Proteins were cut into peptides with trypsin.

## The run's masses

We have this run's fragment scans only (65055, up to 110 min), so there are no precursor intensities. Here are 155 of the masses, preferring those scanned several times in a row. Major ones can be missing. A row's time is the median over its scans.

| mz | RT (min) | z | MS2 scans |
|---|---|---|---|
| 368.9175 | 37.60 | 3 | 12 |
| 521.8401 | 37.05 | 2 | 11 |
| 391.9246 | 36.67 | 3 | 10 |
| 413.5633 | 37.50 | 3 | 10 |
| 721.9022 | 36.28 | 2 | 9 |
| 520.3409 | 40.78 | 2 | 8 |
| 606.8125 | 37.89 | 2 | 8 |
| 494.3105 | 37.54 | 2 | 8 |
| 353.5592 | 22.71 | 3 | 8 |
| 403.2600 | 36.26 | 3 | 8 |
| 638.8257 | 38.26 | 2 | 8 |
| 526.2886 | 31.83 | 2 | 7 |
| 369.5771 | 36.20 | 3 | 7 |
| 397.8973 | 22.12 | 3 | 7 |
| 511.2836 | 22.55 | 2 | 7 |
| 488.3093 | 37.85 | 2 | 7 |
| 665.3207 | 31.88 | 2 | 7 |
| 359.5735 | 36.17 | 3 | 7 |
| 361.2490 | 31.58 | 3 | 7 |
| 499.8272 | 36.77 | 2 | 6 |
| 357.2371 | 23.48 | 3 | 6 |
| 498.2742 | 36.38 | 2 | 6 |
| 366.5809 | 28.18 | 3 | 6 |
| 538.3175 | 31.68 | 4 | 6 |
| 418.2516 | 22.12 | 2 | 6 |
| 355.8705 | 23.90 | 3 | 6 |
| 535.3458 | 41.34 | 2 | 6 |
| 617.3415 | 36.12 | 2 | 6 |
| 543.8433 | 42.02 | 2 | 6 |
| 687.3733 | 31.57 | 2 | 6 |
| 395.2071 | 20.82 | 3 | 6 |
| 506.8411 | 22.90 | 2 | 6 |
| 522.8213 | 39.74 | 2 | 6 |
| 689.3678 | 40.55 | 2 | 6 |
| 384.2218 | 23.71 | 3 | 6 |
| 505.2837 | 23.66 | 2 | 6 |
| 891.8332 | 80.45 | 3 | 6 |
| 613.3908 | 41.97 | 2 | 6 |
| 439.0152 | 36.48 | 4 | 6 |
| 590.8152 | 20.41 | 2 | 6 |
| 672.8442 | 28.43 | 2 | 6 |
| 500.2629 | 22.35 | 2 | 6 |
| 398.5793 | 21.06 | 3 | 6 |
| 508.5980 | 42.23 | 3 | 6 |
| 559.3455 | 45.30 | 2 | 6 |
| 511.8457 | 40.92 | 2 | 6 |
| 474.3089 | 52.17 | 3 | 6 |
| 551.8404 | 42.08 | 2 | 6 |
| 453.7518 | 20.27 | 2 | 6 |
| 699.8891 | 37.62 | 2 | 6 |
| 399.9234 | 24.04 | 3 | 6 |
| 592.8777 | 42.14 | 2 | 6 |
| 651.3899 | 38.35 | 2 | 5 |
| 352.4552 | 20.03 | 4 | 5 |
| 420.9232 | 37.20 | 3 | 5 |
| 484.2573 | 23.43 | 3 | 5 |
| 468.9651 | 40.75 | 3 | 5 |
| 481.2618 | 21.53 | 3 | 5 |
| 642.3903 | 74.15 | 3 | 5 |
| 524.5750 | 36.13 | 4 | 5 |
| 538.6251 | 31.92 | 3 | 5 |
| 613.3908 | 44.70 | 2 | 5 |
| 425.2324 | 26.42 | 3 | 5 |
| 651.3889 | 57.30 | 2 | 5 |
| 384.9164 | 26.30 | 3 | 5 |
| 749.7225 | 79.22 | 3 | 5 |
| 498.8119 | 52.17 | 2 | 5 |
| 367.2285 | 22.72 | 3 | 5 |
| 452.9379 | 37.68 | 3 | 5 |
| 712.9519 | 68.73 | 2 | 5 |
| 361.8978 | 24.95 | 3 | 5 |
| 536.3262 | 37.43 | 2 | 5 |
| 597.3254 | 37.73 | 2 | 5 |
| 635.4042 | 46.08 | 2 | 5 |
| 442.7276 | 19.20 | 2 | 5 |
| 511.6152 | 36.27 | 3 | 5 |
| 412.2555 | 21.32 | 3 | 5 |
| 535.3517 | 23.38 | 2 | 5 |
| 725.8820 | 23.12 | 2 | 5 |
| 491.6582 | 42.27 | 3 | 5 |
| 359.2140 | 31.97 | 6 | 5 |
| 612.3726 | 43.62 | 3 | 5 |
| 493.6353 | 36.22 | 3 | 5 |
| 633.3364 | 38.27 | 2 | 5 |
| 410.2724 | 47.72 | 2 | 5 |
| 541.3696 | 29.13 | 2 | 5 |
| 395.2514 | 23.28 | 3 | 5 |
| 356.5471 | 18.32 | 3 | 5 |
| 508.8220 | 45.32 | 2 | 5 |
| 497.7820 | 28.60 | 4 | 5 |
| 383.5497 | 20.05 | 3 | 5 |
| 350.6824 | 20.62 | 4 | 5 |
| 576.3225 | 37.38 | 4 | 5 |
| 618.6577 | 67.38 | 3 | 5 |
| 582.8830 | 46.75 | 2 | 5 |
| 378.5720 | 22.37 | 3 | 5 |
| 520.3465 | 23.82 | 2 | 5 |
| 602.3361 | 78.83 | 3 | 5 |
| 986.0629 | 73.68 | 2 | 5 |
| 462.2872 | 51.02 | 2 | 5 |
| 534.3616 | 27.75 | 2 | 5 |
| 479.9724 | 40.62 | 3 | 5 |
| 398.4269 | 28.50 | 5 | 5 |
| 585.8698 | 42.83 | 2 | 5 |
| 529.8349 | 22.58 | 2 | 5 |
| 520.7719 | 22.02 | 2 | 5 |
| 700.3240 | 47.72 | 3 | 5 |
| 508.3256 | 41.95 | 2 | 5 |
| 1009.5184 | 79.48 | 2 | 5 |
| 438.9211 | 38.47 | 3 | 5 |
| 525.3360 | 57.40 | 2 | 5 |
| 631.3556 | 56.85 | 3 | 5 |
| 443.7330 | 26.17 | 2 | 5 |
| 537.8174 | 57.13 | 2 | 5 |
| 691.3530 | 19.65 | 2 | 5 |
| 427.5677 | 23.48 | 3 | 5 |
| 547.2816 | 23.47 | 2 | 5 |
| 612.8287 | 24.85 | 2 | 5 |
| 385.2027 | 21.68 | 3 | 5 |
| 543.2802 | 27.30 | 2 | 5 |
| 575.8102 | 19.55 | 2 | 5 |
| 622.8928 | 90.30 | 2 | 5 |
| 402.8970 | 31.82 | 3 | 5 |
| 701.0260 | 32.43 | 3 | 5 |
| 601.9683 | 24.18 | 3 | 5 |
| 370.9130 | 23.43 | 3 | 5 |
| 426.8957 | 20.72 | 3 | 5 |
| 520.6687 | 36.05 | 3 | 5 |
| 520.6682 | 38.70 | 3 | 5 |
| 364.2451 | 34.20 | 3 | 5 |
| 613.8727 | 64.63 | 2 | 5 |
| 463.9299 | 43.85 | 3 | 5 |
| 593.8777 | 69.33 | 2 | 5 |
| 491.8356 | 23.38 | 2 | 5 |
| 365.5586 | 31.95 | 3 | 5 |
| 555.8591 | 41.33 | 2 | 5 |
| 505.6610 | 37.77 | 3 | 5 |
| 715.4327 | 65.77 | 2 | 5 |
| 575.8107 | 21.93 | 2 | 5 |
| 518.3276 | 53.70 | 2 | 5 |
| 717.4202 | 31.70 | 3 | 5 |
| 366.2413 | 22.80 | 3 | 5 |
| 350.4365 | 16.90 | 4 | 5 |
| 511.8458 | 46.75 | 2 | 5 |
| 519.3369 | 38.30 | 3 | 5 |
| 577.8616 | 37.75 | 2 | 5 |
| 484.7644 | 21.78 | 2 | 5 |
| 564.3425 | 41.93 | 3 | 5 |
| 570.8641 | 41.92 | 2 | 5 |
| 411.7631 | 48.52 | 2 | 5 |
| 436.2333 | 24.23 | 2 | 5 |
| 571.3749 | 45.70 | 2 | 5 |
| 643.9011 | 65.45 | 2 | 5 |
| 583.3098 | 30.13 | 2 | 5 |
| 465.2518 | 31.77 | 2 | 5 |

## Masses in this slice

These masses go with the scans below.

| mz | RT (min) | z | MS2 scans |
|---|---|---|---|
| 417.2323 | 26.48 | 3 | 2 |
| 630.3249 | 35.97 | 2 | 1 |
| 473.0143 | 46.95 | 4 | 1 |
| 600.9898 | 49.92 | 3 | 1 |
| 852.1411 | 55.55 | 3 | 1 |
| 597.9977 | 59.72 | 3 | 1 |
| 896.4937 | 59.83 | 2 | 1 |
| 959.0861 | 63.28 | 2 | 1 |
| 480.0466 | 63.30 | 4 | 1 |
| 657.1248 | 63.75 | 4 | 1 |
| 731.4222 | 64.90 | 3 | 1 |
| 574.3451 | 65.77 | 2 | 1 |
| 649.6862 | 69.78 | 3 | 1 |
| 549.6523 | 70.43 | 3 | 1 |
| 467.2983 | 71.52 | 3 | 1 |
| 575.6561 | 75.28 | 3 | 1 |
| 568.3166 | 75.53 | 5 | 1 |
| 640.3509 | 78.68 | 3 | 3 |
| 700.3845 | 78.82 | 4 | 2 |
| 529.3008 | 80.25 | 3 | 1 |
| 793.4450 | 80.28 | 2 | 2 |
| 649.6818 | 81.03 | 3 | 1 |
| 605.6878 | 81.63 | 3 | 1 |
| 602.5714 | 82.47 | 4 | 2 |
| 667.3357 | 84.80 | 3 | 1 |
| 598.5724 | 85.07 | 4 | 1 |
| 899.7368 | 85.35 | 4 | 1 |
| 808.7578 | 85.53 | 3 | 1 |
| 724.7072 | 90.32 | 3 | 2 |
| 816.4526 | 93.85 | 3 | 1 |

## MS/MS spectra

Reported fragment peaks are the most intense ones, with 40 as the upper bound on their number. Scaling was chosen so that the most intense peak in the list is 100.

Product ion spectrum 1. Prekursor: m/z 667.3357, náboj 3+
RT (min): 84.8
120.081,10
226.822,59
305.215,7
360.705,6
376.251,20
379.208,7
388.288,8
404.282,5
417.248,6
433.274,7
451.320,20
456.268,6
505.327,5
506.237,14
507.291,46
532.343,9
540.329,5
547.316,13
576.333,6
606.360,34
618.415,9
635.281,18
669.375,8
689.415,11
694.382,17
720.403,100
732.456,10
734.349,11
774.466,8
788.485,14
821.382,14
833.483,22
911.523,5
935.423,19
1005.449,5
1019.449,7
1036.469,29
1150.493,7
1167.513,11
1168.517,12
Leading candidate: [TMTpro]-AMVNIMTNSVEAMER - confident
Marked peaks: 305.215 (tag ion), 376.251 (b1), 506.237 (y4), 507.291 (b2), 606.360 (b3), 635.281 (y5), 720.403 (b4), 734.349 (y6), 821.382 (y7), 833.483 (b5), 935.423 (y8), 1019.449 (y9-NH3), 1036.469 (y9), 1150.493 (y10-NH3), 1167.513 (y10), 1168.517 (y10 13C)

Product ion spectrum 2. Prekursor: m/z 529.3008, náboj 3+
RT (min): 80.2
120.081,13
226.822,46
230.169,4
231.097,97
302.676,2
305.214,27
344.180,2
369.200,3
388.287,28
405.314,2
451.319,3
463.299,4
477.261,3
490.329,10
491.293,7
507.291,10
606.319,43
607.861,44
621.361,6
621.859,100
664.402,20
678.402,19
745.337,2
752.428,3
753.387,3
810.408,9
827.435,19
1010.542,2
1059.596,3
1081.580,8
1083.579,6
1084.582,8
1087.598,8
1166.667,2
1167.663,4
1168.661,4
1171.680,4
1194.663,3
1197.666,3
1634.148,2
Leading candidate: [TMTpro]-WDFGK[TMTpro]IPD - confident
Marked peaks: 120.081 (immonium F), 231.097 (y2), 305.214 (tag ion), 344.180 (y3), 463.299 (a1), 490.329 (int GK[TMTpro]), 491.293 (b1), 606.319 (b2), 621.859 (b5++), 678.402 (b6++), 752.428 (int DFGK[TMTpro]), 753.387 (b3), 810.408 (b4)

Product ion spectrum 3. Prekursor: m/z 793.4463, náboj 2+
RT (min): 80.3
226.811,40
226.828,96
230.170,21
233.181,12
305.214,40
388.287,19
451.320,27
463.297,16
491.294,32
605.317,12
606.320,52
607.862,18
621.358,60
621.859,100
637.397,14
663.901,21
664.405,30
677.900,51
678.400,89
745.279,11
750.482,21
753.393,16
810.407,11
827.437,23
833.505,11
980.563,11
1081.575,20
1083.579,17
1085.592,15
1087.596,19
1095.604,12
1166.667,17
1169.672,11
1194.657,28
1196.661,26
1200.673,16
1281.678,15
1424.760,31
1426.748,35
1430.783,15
The same neutral mass as scan 2, in a different charge state and at about the same time. The peaks in common include scan 2's b1, b2, b3, b4, b5++ and b6++.
Leading candidate: [TMTpro]-WDFGK[TMTpro]IPD - confident
Marked peaks: 305.214 (tag ion), 463.297 (a1), 491.294 (b1), 606.320 (b2), 621.859 (b5++), 637.397 (int FGK[TMTpro]), 678.400 (b6++), 750.482 (int FGK[TMTpro]I), 753.393 (b3), 810.407 (b4), 833.505 (y5), 980.563 (y6), 1095.604 (y7)

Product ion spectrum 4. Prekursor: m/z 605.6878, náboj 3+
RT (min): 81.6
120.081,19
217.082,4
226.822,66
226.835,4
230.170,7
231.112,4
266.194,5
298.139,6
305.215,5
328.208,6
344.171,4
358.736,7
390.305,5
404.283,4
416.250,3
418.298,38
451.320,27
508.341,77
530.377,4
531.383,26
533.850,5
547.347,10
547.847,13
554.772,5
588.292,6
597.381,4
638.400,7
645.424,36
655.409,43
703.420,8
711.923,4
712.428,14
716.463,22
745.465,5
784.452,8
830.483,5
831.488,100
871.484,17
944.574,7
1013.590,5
Leading candidate: [TMTpro]-LLNADISEFGK[TMTpro] - confident
Marked peaks: 120.081 (immonium F), 217.082 (int SE), 305.215 (tag ion), 328.208 (y3++), 390.305 (a1), 418.298 (b1), 451.320 (y1), 508.341 (y2), 531.383 (b2), 645.424 (b3), 655.409 (y3), 716.463 (b4), 784.452 (y4), 831.488 (b5), 871.484 (y5), 944.574 (b6), 1013.590 (b7-H2O)

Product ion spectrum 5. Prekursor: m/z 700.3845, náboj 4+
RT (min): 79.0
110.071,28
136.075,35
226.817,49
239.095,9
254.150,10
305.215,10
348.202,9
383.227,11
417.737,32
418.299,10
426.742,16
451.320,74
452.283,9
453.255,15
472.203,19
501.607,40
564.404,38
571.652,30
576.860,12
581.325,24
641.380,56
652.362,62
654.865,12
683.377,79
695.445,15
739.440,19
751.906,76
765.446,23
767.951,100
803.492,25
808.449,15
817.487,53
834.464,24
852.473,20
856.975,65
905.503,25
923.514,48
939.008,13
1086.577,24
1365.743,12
Leading candidate: [TMTpro]-FEAISAYPIHGMEEAAGIK[TMTpro]R - confident
Marked peaks: 110.071 (immonium H), 136.075 (immonium Y), 305.215 (tag ion), 348.202 (int PIH), 452.283 (b1), 501.607 (y11+++), 571.652 (y13+++), 581.325 (b2), 652.362 (b3), 654.865 (y9++), 683.377 (y10++), 751.906 (y11++), 765.446 (b4), 808.449 (y12++), 834.464 (b5-H2O), 852.473 (b5), 856.975 (y13++), 905.503 (b6-H2O), 923.514 (b6), 1086.577 (b7), 1365.743 (y10)

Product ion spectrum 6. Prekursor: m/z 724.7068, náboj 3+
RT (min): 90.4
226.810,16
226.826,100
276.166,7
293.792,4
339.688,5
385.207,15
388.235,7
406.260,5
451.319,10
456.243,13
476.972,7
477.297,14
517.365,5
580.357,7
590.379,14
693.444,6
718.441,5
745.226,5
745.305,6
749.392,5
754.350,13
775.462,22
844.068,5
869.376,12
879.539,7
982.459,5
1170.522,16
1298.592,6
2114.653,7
Leading candidate: [TMTpro]-TALQGVQGMLDYWETR - confident
Marked peaks: 276.166 (y2), 406.260 (b1), 477.297 (b2), 590.379 (b3), 718.441 (b4), 754.350 (y5), 775.462 (b5), 869.376 (y6), 982.459 (y7), 1170.522 (y9), 1298.592 (y10)

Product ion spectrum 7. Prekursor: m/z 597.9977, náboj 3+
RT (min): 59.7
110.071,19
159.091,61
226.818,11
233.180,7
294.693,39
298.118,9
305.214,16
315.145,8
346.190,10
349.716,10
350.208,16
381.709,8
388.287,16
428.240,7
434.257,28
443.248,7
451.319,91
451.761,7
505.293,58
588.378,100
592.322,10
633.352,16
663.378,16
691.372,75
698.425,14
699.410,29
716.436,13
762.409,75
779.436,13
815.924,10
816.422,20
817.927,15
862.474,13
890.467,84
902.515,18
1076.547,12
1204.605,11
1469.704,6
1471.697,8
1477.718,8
Leading candidate: [TMTpro]-EAWAQWQHK[TMTpro] - confident
Marked peaks: 110.071 (immonium H), 159.091 (immonium W), 294.693 (y2++), 305.214 (tag ion), 315.145 (int QW), 350.208 (y3-NH3++), 434.257 (b1), 443.248 (y4-NH3++), 451.319 (y1), 451.761 (y4++), 505.293 (b2), 588.378 (y2), 592.322 (precursor-NH3+++), 663.378 (a3), 691.372 (b3), 698.425 (y3-H2O), 699.410 (y3-NH3), 716.436 (y3), 762.409 (b4), 862.474 (a5), 890.467 (b5), 902.515 (y4), 1076.547 (b6), 1204.605 (b7)

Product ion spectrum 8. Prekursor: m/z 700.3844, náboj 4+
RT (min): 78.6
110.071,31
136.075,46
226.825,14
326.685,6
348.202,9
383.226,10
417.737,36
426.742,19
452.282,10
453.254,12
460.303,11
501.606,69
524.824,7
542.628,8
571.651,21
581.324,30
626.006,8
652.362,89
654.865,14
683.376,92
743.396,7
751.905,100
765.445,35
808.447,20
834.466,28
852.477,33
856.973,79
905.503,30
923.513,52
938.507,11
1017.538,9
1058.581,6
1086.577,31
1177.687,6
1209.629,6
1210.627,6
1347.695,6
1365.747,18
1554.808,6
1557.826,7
Same precursor as scan 5 and at about the same time. The peaks in common include that scan's y9++, y10, y10++, y11++, y11+++, y12++, y13++ and y13+++.
Leading candidate: [TMTpro]-FEAISAYPIHGMEEAAGIK[TMTpro]R - confident
Marked peaks: 110.071 (immonium H), 136.075 (immonium Y), 348.202 (int PIH), 452.282 (b1), 460.303 (y6++), 501.606 (y11+++), 524.824 (y7++), 571.651 (y13+++), 581.324 (b2), 626.006 (y14+++), 652.362 (b3), 654.865 (y9++), 683.376 (y10++), 743.396 (y11-NH3++), 751.905 (y11++), 765.445 (b4), 808.447 (y12++), 834.466 (b5-H2O), 852.477 (b5), 856.973 (y13++), 905.503 (b6-H2O), 923.513 (b6), 938.507 (y14++), 1017.538 (y16++), 1058.581 (a7), 1086.577 (b7), 1177.687 (y8), 1365.747 (y10)

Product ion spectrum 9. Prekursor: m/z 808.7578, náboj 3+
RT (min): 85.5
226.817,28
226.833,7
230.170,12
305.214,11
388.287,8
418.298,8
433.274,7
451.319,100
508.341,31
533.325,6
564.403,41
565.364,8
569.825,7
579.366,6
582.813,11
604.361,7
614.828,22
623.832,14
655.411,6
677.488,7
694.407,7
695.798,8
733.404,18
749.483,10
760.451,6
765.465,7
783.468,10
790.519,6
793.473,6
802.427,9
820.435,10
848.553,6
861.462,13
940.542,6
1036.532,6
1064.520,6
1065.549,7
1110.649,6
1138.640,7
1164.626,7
Leading candidate: [TMTpro]-FEIAEGNVMSC[Carbamidomethyl]VGAFGK[TMTpro] - fairly confident
Marked peaks: 305.214 (tag ion), 451.319 (y1), 508.341 (y2), 655.411 (y3), 694.407 (b3), 783.468 (y5), 1065.549 (b7), 1164.626 (b8)

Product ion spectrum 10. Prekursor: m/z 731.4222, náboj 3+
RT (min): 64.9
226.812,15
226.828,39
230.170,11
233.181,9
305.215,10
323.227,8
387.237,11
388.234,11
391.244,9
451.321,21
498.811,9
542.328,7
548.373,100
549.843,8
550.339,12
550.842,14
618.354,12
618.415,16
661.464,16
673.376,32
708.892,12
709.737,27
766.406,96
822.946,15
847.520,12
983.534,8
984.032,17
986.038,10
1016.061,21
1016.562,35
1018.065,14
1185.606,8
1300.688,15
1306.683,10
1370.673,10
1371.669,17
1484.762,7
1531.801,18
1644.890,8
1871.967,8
Leading candidate: [TMTpro]-K[TMTpro]MQSFDADIPK[TMTpro] - confident
Marked peaks: 305.215 (tag ion), 451.321 (y1), 498.811 (b3++), 542.328 (b4++), 548.373 (y2), 661.464 (y3), 673.376 (b6++), 708.892 (b7++), 766.406 (b8++), 822.946 (b9++), 847.520 (y5), 1306.683 (y9-H2O), 1531.801 (b8), 1644.890 (b9)

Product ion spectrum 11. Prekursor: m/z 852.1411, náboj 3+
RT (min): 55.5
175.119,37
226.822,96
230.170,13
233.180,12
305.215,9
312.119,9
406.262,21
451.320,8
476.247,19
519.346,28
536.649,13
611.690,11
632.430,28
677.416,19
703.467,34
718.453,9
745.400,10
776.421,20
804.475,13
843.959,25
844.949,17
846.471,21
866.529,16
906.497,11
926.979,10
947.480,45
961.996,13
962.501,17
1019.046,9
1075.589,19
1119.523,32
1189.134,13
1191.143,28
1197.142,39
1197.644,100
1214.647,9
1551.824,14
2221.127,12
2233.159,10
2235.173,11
Leading candidate: [TMTpro]-TLIAYHK[TMTpro]GDAATVESVDR - confident
Marked peaks: 175.119 (y1), 305.215 (tag ion), 406.262 (b1), 476.247 (y4), 519.346 (b2), 632.430 (b3), 703.467 (b4), 718.453 (b7++), 776.421 (y12++), 804.475 (b9++), 844.949 (y13++), 846.471 (precursor-NH3+++), 866.529 (b5), 947.480 (y9), 961.996 (y15++), 962.501 (y15++ 13C), 1119.523 (y11), 1551.824 (y12)

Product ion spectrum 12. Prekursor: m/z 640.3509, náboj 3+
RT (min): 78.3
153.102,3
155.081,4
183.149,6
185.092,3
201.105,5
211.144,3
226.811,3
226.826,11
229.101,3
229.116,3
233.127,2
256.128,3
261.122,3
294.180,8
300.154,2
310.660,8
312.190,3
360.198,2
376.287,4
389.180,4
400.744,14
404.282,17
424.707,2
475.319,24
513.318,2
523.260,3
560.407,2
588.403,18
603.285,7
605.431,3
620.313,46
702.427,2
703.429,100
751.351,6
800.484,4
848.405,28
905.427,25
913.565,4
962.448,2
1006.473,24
Leading candidate: [TMTpro]-VALDPLTGPMPYQGR - confident
Marked peaks: 155.081 (int GP), 183.149 (int PL-CO), 201.105 (int PM-CO), 211.144 (int PL), 229.101 (int PM), 229.116 (int LD), 233.127 (int PY-CO), 256.128 (int TGP), 261.122 (int PY), 294.180 (int PLT-H2O), 300.154 (int ALD), 310.660 (y5++), 312.190 (int PLT), 360.198 (y3), 376.287 (a1), 389.180 (int PYQ), 404.282 (b1), 424.707 (y7++), 475.319 (b2), 523.260 (y4), 560.407 (a3), 588.403 (b3), 603.285 (y5-NH3), 620.313 (y5), 703.429 (b4), 751.351 (y6), 800.484 (b5), 848.405 (y7), 905.427 (y8), 913.565 (b6), 1006.473 (y9)

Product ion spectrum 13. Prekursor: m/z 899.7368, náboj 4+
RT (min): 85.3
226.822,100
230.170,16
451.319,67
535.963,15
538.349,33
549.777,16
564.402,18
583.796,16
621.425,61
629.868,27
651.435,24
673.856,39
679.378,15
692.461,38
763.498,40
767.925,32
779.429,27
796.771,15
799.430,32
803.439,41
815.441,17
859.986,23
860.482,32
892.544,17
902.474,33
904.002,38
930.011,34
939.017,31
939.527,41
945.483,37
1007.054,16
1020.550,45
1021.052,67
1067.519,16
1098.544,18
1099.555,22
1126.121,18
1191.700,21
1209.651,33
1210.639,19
Leading candidate: [TMTpro]-ESGFTK[TMTpro]FEAISAYPIHGMEEAAGIK[TMTpro] - confident
Marked peaks: 451.319 (y1), 564.402 (y2), 621.425 (y3), 629.868 (b6++), 673.856 (y10++), 692.461 (y4), 763.498 (y5), 767.925 (b8++), 803.439 (b9++), 815.441 (b17+++), 859.986 (b10++), 860.482 (b10++ 13C), 892.544 (y6), 930.011 (b12-H2O++), 939.017 (b12++), 939.527 (b12++ 13C), 1020.550 (b13++), 1021.052 (b13++ 13C), 1209.651 (y9)

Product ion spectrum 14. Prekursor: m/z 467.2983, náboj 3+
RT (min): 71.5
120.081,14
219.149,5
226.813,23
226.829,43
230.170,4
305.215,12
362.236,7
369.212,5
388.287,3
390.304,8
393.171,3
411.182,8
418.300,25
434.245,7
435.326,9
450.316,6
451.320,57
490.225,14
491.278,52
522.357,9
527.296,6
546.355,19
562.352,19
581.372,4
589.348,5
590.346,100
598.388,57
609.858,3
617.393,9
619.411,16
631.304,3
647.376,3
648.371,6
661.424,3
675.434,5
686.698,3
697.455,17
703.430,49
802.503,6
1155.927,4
Leading candidate: [TMTpro]-GEVIVFK[TMTpro] - confident
Marked peaks: 120.081 (immonium F), 305.215 (tag ion), 362.236 (b1), 451.320 (y1), 491.278 (b2), 562.352 (a3), 590.346 (b3), 598.388 (y2), 675.434 (a4), 697.455 (y3), 703.430 (b4), 802.503 (b5)

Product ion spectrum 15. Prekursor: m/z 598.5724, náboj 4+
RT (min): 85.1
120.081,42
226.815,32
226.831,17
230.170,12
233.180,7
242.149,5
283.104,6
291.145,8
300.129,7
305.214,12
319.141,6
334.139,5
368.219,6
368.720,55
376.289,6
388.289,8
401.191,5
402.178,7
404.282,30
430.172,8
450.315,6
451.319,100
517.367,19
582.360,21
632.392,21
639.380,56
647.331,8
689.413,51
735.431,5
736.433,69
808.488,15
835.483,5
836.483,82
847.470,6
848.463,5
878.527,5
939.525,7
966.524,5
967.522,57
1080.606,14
Leading candidate: [TMTpro]-VIN[Deamidated]GFMIQGGGFEPGMK[TMTpro] - confident
Marked peaks: 120.081 (immonium F), 242.149 (int IQ), 300.129 (int QGGG), 305.214 (tag ion), 319.141 (int GGGF), 334.139 (int GFE), 368.720 (y4++), 376.289 (a1), 404.282 (b1), 451.319 (y1), 517.367 (b2), 582.360 (y2), 632.392 (b3), 639.380 (y3), 647.331 (y10-H2O++), 689.413 (b4), 736.433 (y4), 808.488 (a5), 836.483 (b5), 847.470 (y5-H2O), 939.525 (a6), 967.522 (b6), 1080.606 (b7)

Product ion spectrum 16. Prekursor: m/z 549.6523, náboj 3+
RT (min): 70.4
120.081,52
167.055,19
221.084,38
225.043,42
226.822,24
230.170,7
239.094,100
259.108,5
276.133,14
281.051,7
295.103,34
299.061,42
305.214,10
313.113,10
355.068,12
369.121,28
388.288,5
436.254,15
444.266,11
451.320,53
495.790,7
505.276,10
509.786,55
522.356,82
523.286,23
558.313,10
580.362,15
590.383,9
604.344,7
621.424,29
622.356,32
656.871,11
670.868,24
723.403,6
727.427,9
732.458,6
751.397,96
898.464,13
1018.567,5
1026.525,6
Leading candidate: [TMTpro]-MSVEFQVAK[TMTpro] - confident
Marked peaks: 120.081 (immonium F), 276.133 (int FQ), 305.214 (tag ion), 436.254 (b1), 451.320 (y1), 505.276 (b2-H2O), 522.356 (y2), 523.286 (b2), 604.344 (b3-H2O), 621.424 (y3), 622.356 (b3), 723.403 (a4), 732.458 (y4-NH3), 751.397 (b4), 898.464 (b5), 1026.525 (b6)

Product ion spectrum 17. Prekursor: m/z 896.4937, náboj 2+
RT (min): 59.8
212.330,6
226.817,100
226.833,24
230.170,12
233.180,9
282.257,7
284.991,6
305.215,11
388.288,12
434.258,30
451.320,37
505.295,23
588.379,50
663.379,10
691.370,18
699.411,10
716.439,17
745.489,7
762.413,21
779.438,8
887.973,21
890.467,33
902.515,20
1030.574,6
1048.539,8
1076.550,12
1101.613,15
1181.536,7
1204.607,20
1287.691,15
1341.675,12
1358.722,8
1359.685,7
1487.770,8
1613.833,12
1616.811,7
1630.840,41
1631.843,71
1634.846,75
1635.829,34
Same neutral mass as scan 7, at another charge and at about the same time. Shared peaks include that scan's b4, b5, b6, b7, y1, y2, y3 and y4.
Leading candidate: [TMTpro]-EAWAQWQHK[TMTpro] - confident
Marked peaks: 305.215 (tag ion), 434.258 (b1), 451.320 (y1), 505.295 (b2), 588.379 (y2), 663.379 (a3), 691.370 (b3), 699.411 (y3-NH3), 716.439 (y3), 762.413 (b4), 887.973 (precursor-NH3++), 890.467 (b5), 902.515 (y4), 1030.574 (y5), 1076.550 (b6), 1101.613 (y6), 1204.607 (b7), 1287.691 (y7), 1341.675 (b8), 1358.722 (y8)

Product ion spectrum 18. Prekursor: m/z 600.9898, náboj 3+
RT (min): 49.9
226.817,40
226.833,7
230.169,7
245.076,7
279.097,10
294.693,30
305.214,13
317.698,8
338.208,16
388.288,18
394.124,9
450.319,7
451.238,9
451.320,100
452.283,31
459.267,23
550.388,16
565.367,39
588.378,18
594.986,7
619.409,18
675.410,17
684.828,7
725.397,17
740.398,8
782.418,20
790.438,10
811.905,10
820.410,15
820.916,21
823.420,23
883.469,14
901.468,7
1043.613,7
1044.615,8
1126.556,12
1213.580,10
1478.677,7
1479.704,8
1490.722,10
Leading candidate: [TMTpro]-FIC[Carbamidomethyl]GTQDSHK[TMTpro] - confident
Marked peaks: 294.693 (y2++), 305.214 (tag ion), 338.208 (y3++), 451.238 (y5-NH3++), 451.320 (y1), 452.283 (b1), 565.367 (b2), 588.378 (y2), 594.986 (precursor-H2O+++), 675.410 (y3), 725.397 (b3), 782.418 (b4), 790.438 (y4), 883.469 (b5), 901.468 (y5-NH3), 1126.556 (b7), 1213.580 (b8)

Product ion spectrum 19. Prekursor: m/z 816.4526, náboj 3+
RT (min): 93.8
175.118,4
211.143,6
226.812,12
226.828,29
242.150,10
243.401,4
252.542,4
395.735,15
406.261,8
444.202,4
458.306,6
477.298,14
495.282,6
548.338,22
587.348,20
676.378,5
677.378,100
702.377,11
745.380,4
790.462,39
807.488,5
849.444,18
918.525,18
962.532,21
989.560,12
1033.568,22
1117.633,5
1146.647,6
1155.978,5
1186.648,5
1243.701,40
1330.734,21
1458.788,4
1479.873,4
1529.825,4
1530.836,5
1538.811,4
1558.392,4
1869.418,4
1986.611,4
Leading candidate: [TMTpro]-TAAELQAQSPLALFDELGLR - confident
Marked peaks: 175.118 (y1), 211.143 (int PL), 242.150 (int LQ), 406.261 (b1), 458.306 (y4), 477.298 (b2), 548.338 (b3), 587.348 (y5), 677.378 (b4), 702.377 (y6), 790.462 (b5), 849.444 (y7), 918.525 (b6), 962.532 (y8), 989.560 (b7), 1033.568 (y9), 1117.633 (b8), 1146.647 (y10), 1186.648 (b9-H2O), 1243.701 (y11), 1330.734 (y12), 1458.788 (y13), 1529.825 (y14), 1530.836 (y14 13C)

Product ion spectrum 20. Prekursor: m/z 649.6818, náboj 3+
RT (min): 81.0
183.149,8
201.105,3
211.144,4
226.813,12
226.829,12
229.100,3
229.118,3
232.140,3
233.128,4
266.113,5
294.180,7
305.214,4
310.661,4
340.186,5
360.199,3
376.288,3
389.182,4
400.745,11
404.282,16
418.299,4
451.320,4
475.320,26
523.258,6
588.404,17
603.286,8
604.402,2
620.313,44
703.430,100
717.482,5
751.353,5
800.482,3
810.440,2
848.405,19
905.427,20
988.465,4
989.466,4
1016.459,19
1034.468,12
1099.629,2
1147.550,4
Compared with scan 12, this peptide measures about 27.99 Da heavier. Recurring here: that scan's b5, y3, y4, y5, y5++, y6, y7 and y8. Moved by the same mass: that scan's y9 to 1034.468.
Leading candidate: [TMTpro]-VALDPLT[Formyl]GPMPYQGR - fairly confident
Marked peaks: 183.149 (int PL-CO), 201.105 (int PM-CO), 211.144 (int PL), 229.100 (int PM), 229.118 (int LD), 232.140 (y2), 305.214 (tag ion), 310.661 (y5++), 340.186 (int PLT[Formyl]), 360.199 (y3), 376.288 (a1), 389.182 (int PYQ), 404.282 (b1), 475.320 (b2), 523.258 (y4), 588.404 (b3), 603.286 (y5-NH3), 620.313 (y5), 703.430 (b4), 751.353 (y6), 800.482 (b5), 848.405 (y7), 905.427 (y8), 1016.459 (y9-H2O), 1034.468 (y9), 1099.629 (b8), 1147.550 (y10)

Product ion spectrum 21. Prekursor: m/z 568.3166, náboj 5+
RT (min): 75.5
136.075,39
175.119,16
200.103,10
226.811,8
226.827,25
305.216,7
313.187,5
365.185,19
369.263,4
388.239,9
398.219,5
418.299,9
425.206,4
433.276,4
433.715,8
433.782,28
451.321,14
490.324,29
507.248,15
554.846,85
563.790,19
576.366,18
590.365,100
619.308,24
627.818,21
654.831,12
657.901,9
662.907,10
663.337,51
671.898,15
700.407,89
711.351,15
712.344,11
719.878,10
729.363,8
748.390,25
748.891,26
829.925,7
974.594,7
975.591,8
Leading candidate: [TMTpro]-K[TMTpro]ELEAYGIAQIFHPEDGRR - confident
Marked peaks: 136.075 (immonium Y), 175.119 (y1), 200.103 (int AQ), 305.216 (tag ion), 313.187 (int IAQ), 365.185 (y6++), 369.263 (b1++), 388.239 (y3), 398.219 (int IFH), 425.206 (y7-NH3++), 433.715 (y7++), 433.782 (b2++), 490.324 (b3++), 507.248 (y8++), 554.846 (b4++), 563.790 (y9++), 590.365 (b5++), 619.308 (y10-NH3++), 627.818 (y10++), 654.831 (y11-NH3++), 663.337 (y11++), 671.898 (b6++), 700.407 (b7++), 711.351 (y6-H2O), 719.878 (y12++), 729.363 (y6), 748.390 (y13++), 748.891 (y13++ 13C), 829.925 (y14++)

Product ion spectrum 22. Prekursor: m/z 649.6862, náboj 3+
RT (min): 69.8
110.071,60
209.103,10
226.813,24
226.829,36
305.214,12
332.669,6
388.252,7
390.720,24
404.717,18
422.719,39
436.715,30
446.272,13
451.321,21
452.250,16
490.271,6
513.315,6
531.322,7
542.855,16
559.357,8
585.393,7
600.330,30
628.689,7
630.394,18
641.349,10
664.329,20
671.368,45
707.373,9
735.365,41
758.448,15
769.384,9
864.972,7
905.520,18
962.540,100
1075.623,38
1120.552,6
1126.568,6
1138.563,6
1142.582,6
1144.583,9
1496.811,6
Leading candidate: [TMTpro]-M[Oxidation]PDAHIGFQALGLTR - confident
Marked peaks: 110.071 (immonium H), 209.103 (int AH), 305.214 (tag ion), 436.715 (b5++), 446.272 (y4), 452.250 (b1), 559.357 (y5), 600.330 (b3-CH4SO), 630.394 (y6), 664.329 (b3), 671.368 (b4-CH4SO), 707.373 (a4), 735.365 (b4), 758.448 (y7), 905.520 (y8), 962.540 (y9), 1075.623 (y10)

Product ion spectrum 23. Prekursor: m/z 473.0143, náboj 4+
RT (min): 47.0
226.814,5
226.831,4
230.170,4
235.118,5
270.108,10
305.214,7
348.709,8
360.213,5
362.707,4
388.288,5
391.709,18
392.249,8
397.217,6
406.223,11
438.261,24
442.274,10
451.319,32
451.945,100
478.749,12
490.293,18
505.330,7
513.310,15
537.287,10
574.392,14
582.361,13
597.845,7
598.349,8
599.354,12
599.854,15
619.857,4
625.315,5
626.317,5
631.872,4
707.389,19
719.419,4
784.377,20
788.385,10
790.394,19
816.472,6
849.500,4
Leading candidate: [TMTpro]-ANPHSYVPHMK[TMTpro] - confident
Marked peaks: 305.214 (tag ion), 360.213 (y3++), 362.707 (b4++), 397.217 (b5-H2O++), 406.223 (b5++), 451.319 (y1), 478.749 (b6-H2O++), 490.293 (b2), 537.287 (b7++), 582.361 (y2), 719.419 (y3), 816.472 (y4)

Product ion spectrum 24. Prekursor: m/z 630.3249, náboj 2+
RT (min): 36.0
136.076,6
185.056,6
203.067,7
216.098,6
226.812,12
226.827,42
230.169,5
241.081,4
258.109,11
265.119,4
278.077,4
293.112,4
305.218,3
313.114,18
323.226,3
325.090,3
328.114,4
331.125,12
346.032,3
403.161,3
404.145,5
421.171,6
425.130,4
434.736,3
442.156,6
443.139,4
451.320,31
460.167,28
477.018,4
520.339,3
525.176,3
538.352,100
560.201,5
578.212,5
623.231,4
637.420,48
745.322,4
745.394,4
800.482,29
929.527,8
Leading candidate: DSQEYVSK[TMTpro] - confident
Marked peaks: 136.076 (immonium Y), 185.056 (b2-H2O), 203.067 (b2), 216.098 (int SQ), 258.109 (int QE), 265.119 (int EY-CO), 293.112 (int EY), 313.114 (b3-H2O), 331.125 (b3), 403.161 (int QEY-H2O), 421.171 (int QEY), 442.156 (b4-H2O), 443.139 (b4-NH3), 451.320 (y1), 460.167 (b4), 520.339 (y2-H2O), 538.352 (y2), 623.231 (b5), 637.420 (y3), 800.482 (y4), 929.527 (y5)

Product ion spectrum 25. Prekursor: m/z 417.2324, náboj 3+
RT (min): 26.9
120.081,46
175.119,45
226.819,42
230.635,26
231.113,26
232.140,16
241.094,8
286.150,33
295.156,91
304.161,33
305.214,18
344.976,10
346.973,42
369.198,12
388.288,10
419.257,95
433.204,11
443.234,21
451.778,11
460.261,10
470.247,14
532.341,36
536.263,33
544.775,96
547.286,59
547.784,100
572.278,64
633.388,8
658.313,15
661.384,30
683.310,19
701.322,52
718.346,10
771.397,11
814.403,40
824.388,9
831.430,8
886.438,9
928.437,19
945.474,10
Leading candidate: [TMTpro]-NLEERER - confident
Marked peaks: 175.119 (y1), 230.635 (y3++), 286.150 (y2-H2O), 295.156 (y4++), 304.161 (y2), 305.214 (tag ion), 419.257 (b1), 443.234 (y3-NH3), 460.261 (y3), 532.341 (b2), 572.278 (y4-NH3), 633.388 (a3), 661.384 (b3), 701.322 (y5-NH3), 718.346 (y5), 814.403 (y6-NH3), 831.430 (y6)

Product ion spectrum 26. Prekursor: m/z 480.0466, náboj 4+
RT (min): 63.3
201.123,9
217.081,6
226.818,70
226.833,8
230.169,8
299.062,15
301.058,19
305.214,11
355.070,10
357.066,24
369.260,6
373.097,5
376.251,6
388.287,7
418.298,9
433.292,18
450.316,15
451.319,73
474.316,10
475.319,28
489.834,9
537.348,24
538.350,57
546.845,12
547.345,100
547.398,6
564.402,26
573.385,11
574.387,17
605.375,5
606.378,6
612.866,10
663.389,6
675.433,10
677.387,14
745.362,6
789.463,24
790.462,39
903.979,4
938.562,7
Leading candidate: [TMTpro]-K[TMTpro]AGIDMELK[TMTpro] - confident
Marked peaks: 305.214 (tag ion), 369.260 (b1++), 433.292 (b3++), 451.319 (y1), 489.834 (b4++), 547.345 (b5++), 564.402 (y2), 612.866 (b6++), 675.433 (y3-H2O), 677.387 (b7++)

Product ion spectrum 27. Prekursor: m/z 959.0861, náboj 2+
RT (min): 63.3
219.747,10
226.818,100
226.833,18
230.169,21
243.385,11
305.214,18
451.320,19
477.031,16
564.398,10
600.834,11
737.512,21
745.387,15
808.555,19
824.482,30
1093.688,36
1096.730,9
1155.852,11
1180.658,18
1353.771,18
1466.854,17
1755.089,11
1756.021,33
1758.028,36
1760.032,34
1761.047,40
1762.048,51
Leading candidate: [TMTpro]-K[TMTpro]AGIDMELK[TMTpro] - confident
Marked peaks: 305.214 (tag ion), 451.320 (y1), 737.512 (b1), 808.555 (b2), 824.482 (y4), 1093.688 (b5), 1180.658 (y8), 1353.771 (b7), 1466.854 (b8)

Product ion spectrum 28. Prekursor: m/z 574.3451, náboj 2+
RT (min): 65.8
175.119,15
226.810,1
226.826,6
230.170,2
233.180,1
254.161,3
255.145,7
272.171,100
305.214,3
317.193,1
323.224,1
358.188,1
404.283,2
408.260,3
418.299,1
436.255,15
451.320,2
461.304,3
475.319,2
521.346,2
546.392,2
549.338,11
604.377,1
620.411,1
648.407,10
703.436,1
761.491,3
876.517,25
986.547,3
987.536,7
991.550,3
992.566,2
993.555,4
Leading candidate: [TMTpro]-MIVIDPR - fairly confident
Marked peaks: 175.119 (y1), 254.161 (y2-H2O), 255.145 (y2-NH3), 272.171 (y2), 305.214 (tag ion), 408.260 (a1), 436.255 (b1), 521.346 (a2), 549.338 (b2), 620.411 (a3), 648.407 (b3), 761.491 (b4), 876.517 (b5)

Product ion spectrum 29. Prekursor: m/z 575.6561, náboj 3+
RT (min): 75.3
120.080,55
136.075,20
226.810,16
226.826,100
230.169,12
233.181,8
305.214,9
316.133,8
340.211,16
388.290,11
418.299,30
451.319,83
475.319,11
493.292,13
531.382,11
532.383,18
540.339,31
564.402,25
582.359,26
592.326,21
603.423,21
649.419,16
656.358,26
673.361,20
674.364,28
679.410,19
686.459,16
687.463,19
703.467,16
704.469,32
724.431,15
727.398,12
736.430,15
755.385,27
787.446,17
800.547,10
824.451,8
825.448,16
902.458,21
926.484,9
Leading candidate: [TMTpro]-EASYFVC[Carbamidomethyl]LK[TMTpro] - fairly confident
Marked peaks: 120.080 (immonium F), 136.075 (immonium Y), 305.214 (tag ion), 451.319 (y1), 564.402 (y2), 592.326 (b3), 724.431 (y3), 755.385 (b4), 902.458 (b5)

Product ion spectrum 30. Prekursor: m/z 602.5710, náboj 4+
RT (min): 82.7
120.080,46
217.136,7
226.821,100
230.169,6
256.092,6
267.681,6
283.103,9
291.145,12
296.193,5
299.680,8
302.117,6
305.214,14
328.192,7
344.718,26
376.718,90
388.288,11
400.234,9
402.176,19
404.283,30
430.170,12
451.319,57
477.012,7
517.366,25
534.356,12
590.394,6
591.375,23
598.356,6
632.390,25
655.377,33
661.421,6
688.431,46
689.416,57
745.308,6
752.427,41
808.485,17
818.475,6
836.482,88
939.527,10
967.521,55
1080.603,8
Against scan 15, the neutral mass is about 15.99 Da heavier. Recurring here: that scan's b1, b2, b3, b4, b5, b6, b7 and y1. Shifted by that mass, divided by the ion's charge: that scan's y2 to 598.356, y3 to 655.377, y4 to 752.427, y4++ to 376.718.
Leading candidate: [TMTpro]-VIN[Deamidated]GFMIQGGGFEPGM[Oxidation]K[TMTpro] - confident
Marked peaks: 120.080 (immonium F), 267.681 (y2-CH4SO++), 296.193 (y3-CH4SO++), 299.680 (y2++), 302.117 (int PGM[Oxidation]), 305.214 (tag ion), 328.192 (y3++), 344.718 (y4-CH4SO++), 376.718 (y4++), 404.283 (b1), 451.319 (y1), 517.366 (b2), 534.356 (y2-CH4SO), 591.375 (y3-CH4SO), 598.356 (y2), 632.390 (b3), 655.377 (y3), 661.421 (a4), 688.431 (y4-CH4SO), 689.416 (b4), 752.427 (y4), 808.485 (a5), 818.475 (b5-H2O), 836.482 (b5), 939.527 (a6), 967.521 (b6), 1080.603 (b7)

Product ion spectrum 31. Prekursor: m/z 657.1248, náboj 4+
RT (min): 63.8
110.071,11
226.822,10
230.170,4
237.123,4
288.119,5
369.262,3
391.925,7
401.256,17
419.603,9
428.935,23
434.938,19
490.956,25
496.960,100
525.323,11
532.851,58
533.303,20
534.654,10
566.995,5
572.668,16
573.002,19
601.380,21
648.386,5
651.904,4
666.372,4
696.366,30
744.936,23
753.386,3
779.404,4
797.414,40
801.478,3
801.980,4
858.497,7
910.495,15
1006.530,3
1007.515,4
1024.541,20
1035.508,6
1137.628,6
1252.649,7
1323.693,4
Leading candidate: [TMTpro]-K[TMTpro]IVDHTADINLTYSSIAR - confident
Marked peaks: 110.071 (immonium H), 288.119 (int TAD), 369.262 (b1++), 401.256 (b5+++), 434.938 (b6+++), 496.960 (b8+++), 532.851 (b4++), 533.303 (y5), 534.654 (b9+++), 572.668 (b10+++), 573.002 (b10+++ 13C), 601.380 (b5++), 651.904 (b6++), 696.366 (y6), 744.936 (b8++), 779.404 (y7-H2O), 797.414 (y7), 801.478 (b9++), 801.980 (b9++ 13C), 858.497 (b10++), 910.495 (y8), 1006.530 (y9-H2O), 1007.515 (y9-NH3), 1024.541 (y9), 1137.628 (y10), 1252.649 (y11), 1323.693 (y12)

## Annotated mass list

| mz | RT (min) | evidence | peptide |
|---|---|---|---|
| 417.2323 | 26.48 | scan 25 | [TMTpro]-NLEERER |
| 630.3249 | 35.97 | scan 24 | DSQEYVSK[TMTpro] |
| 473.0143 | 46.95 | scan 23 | [TMTpro]-ANPHSYVPHMK[TMTpro] |
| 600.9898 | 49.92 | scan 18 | [TMTpro]-FIC[Carbamidomethyl]GTQDSHK[TMTpro] |
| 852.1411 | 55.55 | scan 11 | [TMTpro]-TLIAYHK[TMTpro]GDAATVESVDR |
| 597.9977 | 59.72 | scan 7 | [TMTpro]-EAWAQWQHK[TMTpro] |
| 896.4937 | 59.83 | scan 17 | [TMTpro]-EAWAQWQHK[TMTpro] |
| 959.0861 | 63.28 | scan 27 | [TMTpro]-K[TMTpro]AGIDMELK[TMTpro] |
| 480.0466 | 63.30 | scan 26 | [TMTpro]-K[TMTpro]AGIDMELK[TMTpro] |
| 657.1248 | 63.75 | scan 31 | [TMTpro]-K[TMTpro]IVDHTADINLTYSSIAR |
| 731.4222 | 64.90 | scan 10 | [TMTpro]-K[TMTpro]MQSFDADIPK[TMTpro] |
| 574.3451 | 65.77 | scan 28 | [TMTpro]-MIVIDPR |
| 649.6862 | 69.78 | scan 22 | [TMTpro]-M[Oxidation]PDAHIGFQALGLTR |
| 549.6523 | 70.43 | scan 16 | [TMTpro]-MSVEFQVAK[TMTpro] |
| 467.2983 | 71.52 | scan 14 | [TMTpro]-GEVIVFK[TMTpro] |
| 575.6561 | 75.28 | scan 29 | [TMTpro]-EASYFVC[Carbamidomethyl]LK[TMTpro] |
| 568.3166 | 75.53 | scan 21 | [TMTpro]-K[TMTpro]ELEAYGIAQIFHPEDGRR |
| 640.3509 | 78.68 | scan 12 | [TMTpro]-VALDPLTGPMPYQGR |
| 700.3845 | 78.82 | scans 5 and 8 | [TMTpro]-FEAISAYPIHGMEEAAGIK[TMTpro]R |
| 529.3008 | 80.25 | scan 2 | [TMTpro]-WDFGK[TMTpro]IPD |
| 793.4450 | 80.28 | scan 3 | [TMTpro]-WDFGK[TMTpro]IPD |
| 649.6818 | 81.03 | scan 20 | [TMTpro]-VALDPLT[Formyl]GPMPYQGR |
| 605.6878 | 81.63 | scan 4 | [TMTpro]-LLNADISEFGK[TMTpro] |
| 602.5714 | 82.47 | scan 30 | [TMTpro]-VIN[Deamidated]GFMIQGGGFEPGM[Oxidation]K[TMTpro] |
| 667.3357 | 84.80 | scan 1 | [TMTpro]-AMVNIMTNSVEAMER |
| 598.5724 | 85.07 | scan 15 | [TMTpro]-VIN[Deamidated]GFMIQGGGFEPGMK[TMTpro] |
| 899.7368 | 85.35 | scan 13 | [TMTpro]-ESGFTK[TMTpro]FEAISAYPIHGMEEAAGIK[TMTpro] |
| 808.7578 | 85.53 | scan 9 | [TMTpro]-FEIAEGNVMSC[Carbamidomethyl]VGAFGK[TMTpro] |
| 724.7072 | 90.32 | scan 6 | [TMTpro]-TALQGVQGMLDYWETR |
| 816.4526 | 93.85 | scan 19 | [TMTpro]-TAAELQAQSPLALFDELGLR |